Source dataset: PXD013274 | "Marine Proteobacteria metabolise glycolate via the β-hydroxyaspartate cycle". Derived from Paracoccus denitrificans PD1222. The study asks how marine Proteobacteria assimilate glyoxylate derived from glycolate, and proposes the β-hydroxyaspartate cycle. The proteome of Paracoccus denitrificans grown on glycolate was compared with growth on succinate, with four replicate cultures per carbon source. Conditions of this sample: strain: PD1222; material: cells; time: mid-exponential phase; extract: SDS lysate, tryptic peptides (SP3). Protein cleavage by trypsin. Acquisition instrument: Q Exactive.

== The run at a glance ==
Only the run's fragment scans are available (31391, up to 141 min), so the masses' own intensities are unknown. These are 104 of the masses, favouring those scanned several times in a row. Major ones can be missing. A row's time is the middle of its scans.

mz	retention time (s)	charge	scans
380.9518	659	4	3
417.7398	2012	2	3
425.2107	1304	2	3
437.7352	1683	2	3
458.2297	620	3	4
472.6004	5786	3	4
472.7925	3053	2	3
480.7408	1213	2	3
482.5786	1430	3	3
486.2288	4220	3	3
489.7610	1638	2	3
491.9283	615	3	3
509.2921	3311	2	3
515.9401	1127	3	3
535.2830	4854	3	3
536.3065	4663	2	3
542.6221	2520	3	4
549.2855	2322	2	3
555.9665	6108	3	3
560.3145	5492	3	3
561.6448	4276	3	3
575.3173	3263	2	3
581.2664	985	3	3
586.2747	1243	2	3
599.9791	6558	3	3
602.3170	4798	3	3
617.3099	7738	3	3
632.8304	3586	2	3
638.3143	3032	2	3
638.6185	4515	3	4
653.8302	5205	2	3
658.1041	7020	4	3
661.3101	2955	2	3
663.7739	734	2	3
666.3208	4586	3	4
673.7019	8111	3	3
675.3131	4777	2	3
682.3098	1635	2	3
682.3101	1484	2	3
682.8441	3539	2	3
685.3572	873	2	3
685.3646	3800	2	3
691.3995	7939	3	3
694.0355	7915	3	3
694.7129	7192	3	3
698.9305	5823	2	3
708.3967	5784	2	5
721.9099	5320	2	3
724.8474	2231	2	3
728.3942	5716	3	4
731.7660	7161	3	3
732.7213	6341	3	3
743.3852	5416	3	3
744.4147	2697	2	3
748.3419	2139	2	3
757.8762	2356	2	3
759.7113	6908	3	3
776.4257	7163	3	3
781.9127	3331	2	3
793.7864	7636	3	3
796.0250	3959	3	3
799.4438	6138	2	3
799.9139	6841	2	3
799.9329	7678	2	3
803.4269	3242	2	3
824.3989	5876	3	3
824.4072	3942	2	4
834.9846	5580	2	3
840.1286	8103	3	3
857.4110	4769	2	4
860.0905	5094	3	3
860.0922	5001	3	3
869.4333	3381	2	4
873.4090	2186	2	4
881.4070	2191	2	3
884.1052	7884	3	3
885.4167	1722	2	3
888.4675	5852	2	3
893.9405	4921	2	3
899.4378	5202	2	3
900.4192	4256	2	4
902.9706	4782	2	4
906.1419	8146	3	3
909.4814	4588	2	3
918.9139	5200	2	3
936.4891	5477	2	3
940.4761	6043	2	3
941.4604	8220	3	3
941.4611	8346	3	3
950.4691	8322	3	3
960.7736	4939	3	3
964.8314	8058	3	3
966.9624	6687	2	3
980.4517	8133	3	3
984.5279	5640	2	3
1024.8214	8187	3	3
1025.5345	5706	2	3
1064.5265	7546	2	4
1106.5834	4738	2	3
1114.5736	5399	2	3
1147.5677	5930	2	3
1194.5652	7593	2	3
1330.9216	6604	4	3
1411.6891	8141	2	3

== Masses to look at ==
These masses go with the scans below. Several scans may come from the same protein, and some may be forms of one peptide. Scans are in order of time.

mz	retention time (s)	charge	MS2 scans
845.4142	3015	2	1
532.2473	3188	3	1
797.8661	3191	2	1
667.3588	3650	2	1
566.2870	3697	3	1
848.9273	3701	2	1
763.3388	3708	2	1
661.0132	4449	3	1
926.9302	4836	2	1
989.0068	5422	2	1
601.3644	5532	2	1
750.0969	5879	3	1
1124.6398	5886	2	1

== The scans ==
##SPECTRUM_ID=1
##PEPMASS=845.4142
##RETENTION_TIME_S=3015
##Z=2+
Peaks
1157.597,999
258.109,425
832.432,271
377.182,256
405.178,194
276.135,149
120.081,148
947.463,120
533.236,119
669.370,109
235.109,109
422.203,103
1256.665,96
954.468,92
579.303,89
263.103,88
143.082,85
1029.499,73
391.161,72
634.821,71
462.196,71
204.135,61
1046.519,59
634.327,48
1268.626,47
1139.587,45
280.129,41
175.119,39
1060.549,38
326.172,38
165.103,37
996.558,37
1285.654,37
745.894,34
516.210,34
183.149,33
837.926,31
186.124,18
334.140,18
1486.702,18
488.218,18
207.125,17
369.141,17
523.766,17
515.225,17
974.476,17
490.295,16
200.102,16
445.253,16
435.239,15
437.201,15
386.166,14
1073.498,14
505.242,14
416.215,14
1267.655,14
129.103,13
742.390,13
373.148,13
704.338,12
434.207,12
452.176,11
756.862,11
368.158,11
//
Leading candidate: AADFQPIDYPRPDGK (99%)
From: Electron transfer flavoprotein-ubiquinone oxidoreductase (Pden_0425, A1AZ45)
Peak labels: 1157.597: y10 | 258.109: b3 | 832.432: y7 | 377.182: a4 | 405.178: b4 | 276.135: internal FQ | 120.081: Imm-F | 947.463: y8 | 533.236: b5 | 669.370: y6 | 235.109: internal DF-CO | 579.303: y10(2+) | 263.103: internal DF | 143.082: b2 | 391.161: internal DFQ | 634.821: y11-NH3(2+) | 462.196: internal ADFQ | 204.135: y2 | 634.327: y11-H2O(2+) | 1268.626: y11-NH3 | 1139.587: y10-H2O | 1060.549: y9 | 326.172: internal PID | 1285.654: y11 | 516.210: b5-NH3 | 186.124: y2-H2O | 334.140: internal ADF | 1486.702: b13 | 488.218: internal DFQP | 515.225: b5-H2O | 505.242: a5 | 416.215: y4 | 1267.655: y11-H2O | 129.103: y1-H2O | 742.390: internal PIDYPR

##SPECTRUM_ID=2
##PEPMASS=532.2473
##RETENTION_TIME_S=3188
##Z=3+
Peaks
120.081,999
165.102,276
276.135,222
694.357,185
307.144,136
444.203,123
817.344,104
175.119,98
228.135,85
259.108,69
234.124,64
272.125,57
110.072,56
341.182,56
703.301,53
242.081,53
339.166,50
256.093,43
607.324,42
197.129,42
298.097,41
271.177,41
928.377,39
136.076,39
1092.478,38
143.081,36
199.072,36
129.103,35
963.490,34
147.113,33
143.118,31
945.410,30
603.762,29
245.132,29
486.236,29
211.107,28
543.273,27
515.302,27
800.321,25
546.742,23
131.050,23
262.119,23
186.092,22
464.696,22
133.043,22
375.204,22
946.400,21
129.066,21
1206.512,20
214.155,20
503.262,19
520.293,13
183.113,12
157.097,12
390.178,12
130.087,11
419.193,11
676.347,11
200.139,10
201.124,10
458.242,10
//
Leading candidate: FQINFQNC(+57.02)VHC(+57.02)K (99%)
From: Electron transfer flavoprotein-ubiquinone oxidoreductase (Pden_0425, A1AZ45)
Peak labels: 120.081: Imm-F | 276.135: b2 | 307.144: y2 | 444.203: y3 | 817.344: y6 | 228.135: internal IN | 259.108: b2-NH3 | 234.124: internal NF-CO | 110.072: Imm-H | 703.301: y5 | 298.097: internal HC(+57.02) | 928.377: y7-NH3 | 1092.478: y8 | 129.103: y1-H2O | 147.113: y1 | 945.410: y7 | 603.762: y9(2+) | 486.236: b4-NH3 | 543.273: y4 | 800.321: y6-NH3 | 546.742: y8(2+) | 262.119: internal NF | 464.696: y7-NH3(2+) | 133.043: Imm-C(cam) | 375.204: internal INF | 1206.512: y9 | 503.262: b4 | 390.178: internal NFQ | 130.087: y1-NH3 | 200.139: internal IN-CO

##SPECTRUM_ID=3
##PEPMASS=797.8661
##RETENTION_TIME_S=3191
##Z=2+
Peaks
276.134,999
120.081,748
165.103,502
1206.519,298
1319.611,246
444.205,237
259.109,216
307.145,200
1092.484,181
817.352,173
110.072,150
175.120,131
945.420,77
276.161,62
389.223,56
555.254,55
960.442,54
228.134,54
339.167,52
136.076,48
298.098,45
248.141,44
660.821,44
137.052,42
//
The same neutral mass as scan 2, at another charge and at about the same time. Shared peaks include scan 2's b2, y2, y3, y6, y7, y8 and y9.
Leading candidate: FQINFQNC(+57.02)VHC(+57.02)K (99%)
From: Electron transfer flavoprotein-ubiquinone oxidoreductase (Pden_0425, A1AZ45)
Peak labels: 276.134: b2 | 120.081: Imm-F | 1206.519: y9 | 1319.611: y10 | 444.205: y3 | 259.109: b2-NH3 | 307.145: y2 | 1092.484: y8 | 817.352: y6 | 110.072: Imm-H | 945.420: y7 | 389.223: b3 | 228.134: internal IN | 298.098: internal HC(+57.02) | 248.141: a2

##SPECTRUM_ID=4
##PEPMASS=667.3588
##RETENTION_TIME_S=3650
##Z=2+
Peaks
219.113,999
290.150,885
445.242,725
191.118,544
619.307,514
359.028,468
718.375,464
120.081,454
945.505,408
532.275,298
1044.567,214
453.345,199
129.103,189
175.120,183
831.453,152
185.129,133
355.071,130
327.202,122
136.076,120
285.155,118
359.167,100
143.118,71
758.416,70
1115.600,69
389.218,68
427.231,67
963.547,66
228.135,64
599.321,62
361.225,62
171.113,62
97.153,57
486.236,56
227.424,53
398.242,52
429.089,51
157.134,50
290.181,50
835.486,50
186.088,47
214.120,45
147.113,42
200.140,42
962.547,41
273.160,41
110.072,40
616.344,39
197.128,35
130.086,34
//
Leading candidate: AFAVNLVSSPGSGK (99%)
From: Hydrogenase maturation factor HypB (Pden_3108, A1B6P5)
Peak labels: 219.113: b2 | 290.150: b3 | 445.242: y5 | 191.118: a2 | 619.307: y7 | 718.375: y8 | 120.081: Imm-F | 945.505: y10 | 532.275: y6 | 1044.567: y11 | 129.103: y1-H2O | 831.453: y9 | 327.202: internal VNL | 285.155: internal AVN | 143.118: internal AV-CO | 1115.600: y12 | 389.218: b4 | 427.231: y5-H2O | 228.135: internal NL | 599.321: b6-NH3 | 361.225: a4 | 171.113: internal AV | 486.236: b5-NH3 | 398.242: internal AVNL | 214.120: internal VN | 147.113: y1 | 200.140: internal NL-CO | 273.160: y3-H2O | 616.344: b6 | 130.086: y1-NH3

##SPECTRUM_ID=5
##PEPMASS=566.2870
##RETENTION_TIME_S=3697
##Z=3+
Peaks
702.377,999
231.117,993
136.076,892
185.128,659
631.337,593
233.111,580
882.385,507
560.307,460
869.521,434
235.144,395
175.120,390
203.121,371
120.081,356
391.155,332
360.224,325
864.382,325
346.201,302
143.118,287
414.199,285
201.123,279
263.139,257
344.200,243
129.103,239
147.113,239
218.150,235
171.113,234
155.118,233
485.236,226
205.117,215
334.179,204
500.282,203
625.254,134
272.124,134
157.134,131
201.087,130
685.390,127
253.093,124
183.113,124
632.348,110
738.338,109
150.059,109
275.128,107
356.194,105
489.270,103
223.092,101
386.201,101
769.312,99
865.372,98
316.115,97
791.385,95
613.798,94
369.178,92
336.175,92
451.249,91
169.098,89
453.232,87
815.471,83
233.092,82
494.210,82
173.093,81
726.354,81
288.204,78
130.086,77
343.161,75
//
Leading candidate: GNHNAMLSGIAAAEAAAK (99%)
From: Electron transfer flavoprotein-ubiquinone oxidoreductase (Pden_0425, A1AZ45)
Peak labels: 702.377: y8 | 631.337: y7 | 882.385: b9 | 560.307: y6 | 360.224: y4 | 864.382: b9-H2O | 201.123: y2-NH3 | 129.103: y1-H2O | 147.113: y1 | 218.150: y2 | 625.254: b6 | 272.124: internal AAE | 738.338: b7 | 489.270: y5 | 865.372: b9-NH3 | 815.471: y9 | 494.210: b5 | 130.086: y1-NH3 | 343.161: internal AAAE

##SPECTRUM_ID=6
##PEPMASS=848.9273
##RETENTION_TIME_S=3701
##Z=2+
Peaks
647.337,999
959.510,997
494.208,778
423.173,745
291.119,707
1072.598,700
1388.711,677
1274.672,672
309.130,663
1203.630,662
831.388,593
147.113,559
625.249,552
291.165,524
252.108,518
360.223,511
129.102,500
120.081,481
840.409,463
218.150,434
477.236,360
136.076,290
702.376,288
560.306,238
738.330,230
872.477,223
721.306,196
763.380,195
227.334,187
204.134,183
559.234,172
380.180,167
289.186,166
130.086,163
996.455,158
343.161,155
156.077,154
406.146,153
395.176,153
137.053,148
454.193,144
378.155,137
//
Same neutral mass as scan 5, at another charge and at about the same time. Recurring here: that scan's b5, b6, b7, y1, y2, y4, y6 and y8.
Leading candidate: GNHNAMLSGIAAAEAAAK (99%)
From: Electron transfer flavoprotein-ubiquinone oxidoreductase (Pden_0425, A1AZ45)
Peak labels: 959.510: y11 | 494.208: b5 | 423.173: b4 | 291.119: b3-H2O | 1072.598: y12 | 1388.711: y15 | 1274.672: y14 | 309.130: b3 | 1203.630: y13 | 147.113: y1 | 625.249: b6 | 252.108: internal NH | 360.223: y4 | 129.102: y1-H2O | 840.409: precursor-NH3(2+) | 218.150: y2 | 702.376: y8 | 560.306: y6 | 738.330: b7 | 872.477: y10 | 721.306: b7-NH3 | 763.380: y16(2+) | 289.186: y3 | 130.086: y1-NH3 | 343.161: internal AAAE | 406.146: b4-NH3 | 395.176: a4

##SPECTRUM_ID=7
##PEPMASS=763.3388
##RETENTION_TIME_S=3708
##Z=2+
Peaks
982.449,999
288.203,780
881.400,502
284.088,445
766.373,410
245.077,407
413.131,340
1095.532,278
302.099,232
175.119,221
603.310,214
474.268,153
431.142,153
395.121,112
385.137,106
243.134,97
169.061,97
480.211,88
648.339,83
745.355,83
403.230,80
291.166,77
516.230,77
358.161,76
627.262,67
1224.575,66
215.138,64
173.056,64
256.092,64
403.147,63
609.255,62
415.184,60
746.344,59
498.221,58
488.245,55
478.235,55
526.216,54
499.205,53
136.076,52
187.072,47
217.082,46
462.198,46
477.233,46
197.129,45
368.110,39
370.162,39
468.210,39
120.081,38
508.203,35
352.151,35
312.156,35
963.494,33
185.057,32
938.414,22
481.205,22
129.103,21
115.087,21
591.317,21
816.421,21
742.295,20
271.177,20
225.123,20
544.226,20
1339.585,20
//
Leading candidate: EGDELTDYEADLR (99%)
From: Electron transfer flavoprotein-ubiquinone oxidoreductase (Pden_0425, A1AZ45)
Peak labels: 982.449: y8 | 288.203: y2 | 881.400: y7 | 284.088: b3-H2O | 766.373: y6 | 245.077: internal DE | 413.131: b4-H2O | 1095.532: y9 | 302.099: b3 | 175.119: y1 | 603.310: y5 | 474.268: y4 | 431.142: b4 | 243.134: internal EL | 169.061: b2-H2O | 403.230: y3 | 516.230: a5 | 358.161: internal DEL | 627.262: b6-H2O | 1224.575: y10 | 215.138: internal LT | 173.056: internal GD | 403.147: a4 | 415.184: internal GDEL | 526.216: b5-H2O | 136.076: Imm-Y | 187.072: b2 | 217.082: internal TD | 197.129: internal LT-H2O | 742.295: b7-H2O | 271.177: y2-NH3 | 225.123: internal EL-H2O | 544.226: b5

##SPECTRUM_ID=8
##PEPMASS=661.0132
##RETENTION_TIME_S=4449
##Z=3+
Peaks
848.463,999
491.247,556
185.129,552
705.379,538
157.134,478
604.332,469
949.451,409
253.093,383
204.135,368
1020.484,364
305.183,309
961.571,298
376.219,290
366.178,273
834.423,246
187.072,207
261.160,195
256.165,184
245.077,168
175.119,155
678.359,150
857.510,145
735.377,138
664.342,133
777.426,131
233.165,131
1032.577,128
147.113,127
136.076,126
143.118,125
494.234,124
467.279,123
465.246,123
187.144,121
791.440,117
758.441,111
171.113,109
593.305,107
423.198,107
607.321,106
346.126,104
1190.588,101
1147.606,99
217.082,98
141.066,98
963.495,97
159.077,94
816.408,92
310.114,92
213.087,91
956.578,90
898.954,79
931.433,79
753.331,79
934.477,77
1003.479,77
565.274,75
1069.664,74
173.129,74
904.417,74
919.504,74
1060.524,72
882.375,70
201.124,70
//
Leading candidate: IAALGHDLGIADETIDATGK (99%)
From: Dihydropyrimidinase (Pden_4616, A1BAY5)
Peak labels: 848.463: b9 | 491.247: y5 | 185.129: b2 | 705.379: y7 | 157.134: a2 | 604.332: y6 | 949.451: y9 | 253.093: internal HD | 204.135: y2 | 1020.484: y10 | 305.183: y3 | 376.219: y4 | 366.178: internal HDL | 834.423: y8 | 187.072: internal AD | 256.165: b3 | 245.077: internal DE | 678.359: b7 | 1032.577: b11 | 147.113: y1 | 143.118: internal LG-CO | 791.440: b8 | 171.113: internal LG | 423.198: internal LGHD | 346.126: internal DET | 1190.588: y12 | 1147.606: b12 | 217.082: internal DE-CO | 141.066: internal TG-H2O | 159.077: internal TG | 816.408: y8-H2O | 310.114: internal GHD | 898.954: y18(2+) | 931.433: y9-H2O | 934.477: y19(2+)

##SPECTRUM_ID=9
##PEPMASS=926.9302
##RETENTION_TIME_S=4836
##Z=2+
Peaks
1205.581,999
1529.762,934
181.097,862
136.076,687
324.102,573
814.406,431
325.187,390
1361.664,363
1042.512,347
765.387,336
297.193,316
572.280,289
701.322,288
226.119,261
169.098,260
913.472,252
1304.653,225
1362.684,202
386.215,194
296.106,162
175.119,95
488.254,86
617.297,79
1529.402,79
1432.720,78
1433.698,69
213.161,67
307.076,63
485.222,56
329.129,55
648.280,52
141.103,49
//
Leading candidate: YC(+57.02)PAGVYEVLEGEGGPR (99%)
From: Electron transfer flavoprotein-ubiquinone oxidoreductase (Pden_0425, A1AZ45)
Peak labels: 1205.581: y11 | 1529.762: y15 | 136.076: Imm-Y | 324.102: b2 | 814.406: y8 | 325.187: internal PAGV | 1361.664: y13 | 1042.512: y10 | 765.387: y15(2+) | 572.280: y6 | 701.322: y7 | 226.119: internal PAG | 169.098: internal PA | 913.472: y9 | 1304.653: y12 | 386.215: y4 | 296.106: a2 | 175.119: y1 | 488.254: internal PAGVY | 617.297: internal PAGVYE | 1432.720: y14 | 213.161: internal VL | 329.129: internal C(+57.02)PA | 648.280: b6 | 141.103: internal PA-CO

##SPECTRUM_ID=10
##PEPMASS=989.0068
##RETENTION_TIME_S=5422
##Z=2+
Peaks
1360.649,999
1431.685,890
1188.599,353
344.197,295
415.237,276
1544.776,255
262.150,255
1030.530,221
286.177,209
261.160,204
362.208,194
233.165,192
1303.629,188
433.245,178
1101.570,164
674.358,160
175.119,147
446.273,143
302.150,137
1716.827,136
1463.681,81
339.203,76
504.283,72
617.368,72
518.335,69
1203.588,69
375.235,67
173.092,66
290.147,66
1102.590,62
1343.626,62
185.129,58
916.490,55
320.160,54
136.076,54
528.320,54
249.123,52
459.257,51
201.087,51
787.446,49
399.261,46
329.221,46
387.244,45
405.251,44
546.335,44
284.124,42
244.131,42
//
Leading candidate: LFTALAGDSANELNNALSR (99%)
From: Aspartate/glutamate leucyltransferase (bpt, A1B416)
Peak labels: 1360.649: y13 | 1431.685: y14 | 1188.599: y11 | 344.197: b3-H2O | 415.237: b4-H2O | 1544.776: y15 | 262.150: y2 | 1030.530: y9 | 286.177: internal TAL | 261.160: b2 | 362.208: b3 | 233.165: a2 | 433.245: b4 | 1101.570: y10 | 674.358: y6 | 175.119: y1 | 446.273: y4 | 302.150: internal FTA-H2O | 617.368: b6 | 518.335: a5 | 375.235: y3 | 173.092: internal TA | 1343.626: y13-NH3 | 185.129: internal AL | 916.490: y8 | 320.160: internal FTA | 528.320: b5-H2O | 249.123: internal FT | 787.446: y7 | 405.251: a4 | 546.335: b5

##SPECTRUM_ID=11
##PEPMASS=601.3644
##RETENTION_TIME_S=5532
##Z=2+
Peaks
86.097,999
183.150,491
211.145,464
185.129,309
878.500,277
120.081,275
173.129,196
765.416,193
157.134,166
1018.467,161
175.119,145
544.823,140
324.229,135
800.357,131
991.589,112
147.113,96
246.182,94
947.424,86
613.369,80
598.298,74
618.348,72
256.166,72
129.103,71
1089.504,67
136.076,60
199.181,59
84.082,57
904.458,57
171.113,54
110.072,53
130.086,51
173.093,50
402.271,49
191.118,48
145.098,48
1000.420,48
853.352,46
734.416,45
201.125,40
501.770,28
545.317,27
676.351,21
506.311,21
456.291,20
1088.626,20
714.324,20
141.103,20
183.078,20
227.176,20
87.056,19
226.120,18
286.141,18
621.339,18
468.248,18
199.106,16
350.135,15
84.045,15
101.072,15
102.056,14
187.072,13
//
Leading candidate: LPILFSEGVVK (99%)
From: Dihydropyrimidinase (Pden_4616, A1BAY5)
Peak labels: 86.097: Imm-L/I | 183.150: a2 | 211.145: b2 | 878.500: y8 | 120.081: Imm-F | 765.416: y7 | 544.823: y10(2+) | 324.229: b3 | 991.589: y9 | 147.113: y1 | 246.182: y2 | 618.348: y6 | 129.103: y1-H2O | 199.181: internal IL-CO | 84.082: Imm-K-NH3 | 130.086: y1-NH3 | 402.271: y4 | 227.176: internal IL | 286.141: internal EGV | 84.045: Imm-E-H2O | 102.056: Imm-E | 187.072: internal EG
Probably co-isolated: IAAFSDFFER [z=2] - 175.119: y1 | 185.129: b2 | 256.166: b3 | 598.298: y4 | 800.357: y6 | 947.424: y7 | 1018.467: y8 | 1089.504: y9

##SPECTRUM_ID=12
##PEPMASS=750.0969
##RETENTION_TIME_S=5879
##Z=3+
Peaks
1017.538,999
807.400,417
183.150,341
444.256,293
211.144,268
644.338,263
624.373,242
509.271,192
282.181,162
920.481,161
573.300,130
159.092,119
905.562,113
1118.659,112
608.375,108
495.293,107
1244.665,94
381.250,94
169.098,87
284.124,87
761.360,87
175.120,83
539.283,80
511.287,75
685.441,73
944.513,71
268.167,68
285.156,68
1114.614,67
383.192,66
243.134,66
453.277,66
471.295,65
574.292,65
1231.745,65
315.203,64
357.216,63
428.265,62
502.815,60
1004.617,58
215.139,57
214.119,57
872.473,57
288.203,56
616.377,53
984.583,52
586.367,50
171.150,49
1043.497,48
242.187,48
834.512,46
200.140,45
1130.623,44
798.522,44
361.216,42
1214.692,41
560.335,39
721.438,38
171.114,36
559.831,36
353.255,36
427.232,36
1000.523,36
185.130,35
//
Leading candidate: LKDPAVPIAVNLPLYAEPATR (99%)
From: Electron transfer flavoprotein-ubiquinone oxidoreductase (Pden_0425, A1AZ45)
Peak labels: 1017.538: y9 | 807.400: y7 | 183.150: internal PI-CO | 444.256: y4 | 211.144: internal PI | 644.338: y6 | 624.373: b6 | 509.271: y9(2+) | 282.181: internal PIA | 920.481: y8 | 573.300: y5 | 1118.659: b11 | 608.375: internal PIAVNL | 495.293: internal PIAVN | 1244.665: y11 | 381.250: internal AVPI | 169.098: internal PA | 284.124: internal DPA | 175.120: y1 | 268.167: internal PAV | 285.156: internal AVN | 383.192: internal DPAV | 453.277: b9(2+) | 574.292: internal PLYAE | 1231.745: b12 | 357.216: b3 | 502.815: b10(2+) | 1004.617: b10 | 214.119: y4-NH3(2+) | 616.377: b12(2+) | 242.187: b2 | 834.512: b8 | 1130.623: y10 | 361.216: b7(2+) | 560.335: b11(2+) isotope | 171.114: internal AV | 559.831: b11(2+) | 427.232: y4-NH3 | 1000.523: y9-NH3 | 185.130: internal IA

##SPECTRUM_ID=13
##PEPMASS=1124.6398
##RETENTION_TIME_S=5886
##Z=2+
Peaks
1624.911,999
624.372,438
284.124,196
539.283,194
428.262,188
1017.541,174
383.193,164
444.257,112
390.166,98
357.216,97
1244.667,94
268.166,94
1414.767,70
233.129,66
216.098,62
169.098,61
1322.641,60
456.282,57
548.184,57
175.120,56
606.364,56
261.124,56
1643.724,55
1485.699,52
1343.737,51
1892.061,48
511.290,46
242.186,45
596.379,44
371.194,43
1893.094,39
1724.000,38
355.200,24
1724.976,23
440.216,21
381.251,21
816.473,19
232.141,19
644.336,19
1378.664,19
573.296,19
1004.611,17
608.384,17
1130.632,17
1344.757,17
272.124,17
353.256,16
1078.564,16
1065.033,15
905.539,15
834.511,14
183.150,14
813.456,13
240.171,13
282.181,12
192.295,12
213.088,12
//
Same neutral mass as scan 12, in a different charge state and at about the same time. Recurring here: that scan's b10, y1, y4, y5, y6, y9, y10 and y11.
Leading candidate: LKDPAVPIAVNLPLYAEPATR (99%)
From: Electron transfer flavoprotein-ubiquinone oxidoreductase (Pden_0425, A1AZ45)
Peak labels: 1624.911: y15 | 624.372: b6 | 284.124: internal DPA | 1017.541: y9 | 383.193: internal DPAV | 444.257: y4 | 357.216: b3 | 1244.667: y11 | 268.166: internal PAV | 1414.767: y13 | 169.098: internal PA | 175.120: y1 | 606.364: b6-H2O | 1343.737: y12 | 1892.061: y18 | 242.186: b2 | 596.379: a6 | 1724.000: y16 | 381.251: internal AVPI | 644.336: y6 | 573.296: y5 | 1004.611: b10 | 1130.632: y10 | 905.539: b9 | 834.511: b8 | 282.181: internal PIA | 213.088: internal DP
Probably co-isolated: SQPYEC(+57.02)YDEFDFQIPVGR [z=2] - 216.098: b2 | 232.141: y2 | 428.262: y4 | 816.473: y7 | 1078.564: y9 | 1322.641: y11 | 1485.699: y12

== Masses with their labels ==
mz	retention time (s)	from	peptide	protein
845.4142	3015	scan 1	AADFQPIDYPRPDGK	Electron transfer flavoprotein-ubiquinone oxidoreductase (A1AZ45)
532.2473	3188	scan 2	FQINFQNC(+57.02)VHC(+57.02)K	Electron transfer flavoprotein-ubiquinone oxidoreductase (A1AZ45)
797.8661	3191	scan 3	FQINFQNC(+57.02)VHC(+57.02)K	Electron transfer flavoprotein-ubiquinone oxidoreductase (A1AZ45)
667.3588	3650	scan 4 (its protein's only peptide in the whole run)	AFAVNLVSSPGSGK	Hydrogenase maturation factor HypB (A1B6P5) (rests on one peptide)
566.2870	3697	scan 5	GNHNAMLSGIAAAEAAAK	Electron transfer flavoprotein-ubiquinone oxidoreductase (A1AZ45)
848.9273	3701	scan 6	GNHNAMLSGIAAAEAAAK	Electron transfer flavoprotein-ubiquinone oxidoreductase (A1AZ45)
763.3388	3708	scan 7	EGDELTDYEADLR	Electron transfer flavoprotein-ubiquinone oxidoreductase (A1AZ45)
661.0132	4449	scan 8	IAALGHDLGIADETIDATGK	Dihydropyrimidinase (A1BAY5)
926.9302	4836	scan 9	YC(+57.02)PAGVYEVLEGEGGPR	Electron transfer flavoprotein-ubiquinone oxidoreductase (A1AZ45)
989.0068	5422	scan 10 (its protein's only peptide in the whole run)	LFTALAGDSANELNNALSR	bpt (rests on one peptide)
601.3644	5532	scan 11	LPILFSEGVVK	Dihydropyrimidinase (A1BAY5)
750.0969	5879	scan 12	LKDPAVPIAVNLPLYAEPATR	Electron transfer flavoprotein-ubiquinone oxidoreductase (A1AZ45)
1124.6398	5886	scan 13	LKDPAVPIAVNLPLYAEPATR	Electron transfer flavoprotein-ubiquinone oxidoreductase (A1AZ45)

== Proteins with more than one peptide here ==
- Scans 1, 2, 3, 5, 6, 7, 9, 12 and 13: 6 peptides of Electron transfer flavoprotein-ubiquinone oxidoreductase (Pden_0425, A1AZ45). These scans cover residues 335-352, 359-371, 432-446 and 472-521 of its 548 residues.
- Scans 8 and 11: 2 peptides of Dihydropyrimidinase (Pden_4616, A1BAY5). These scans cover residues 31-50 and 352-362 of its 466 residues.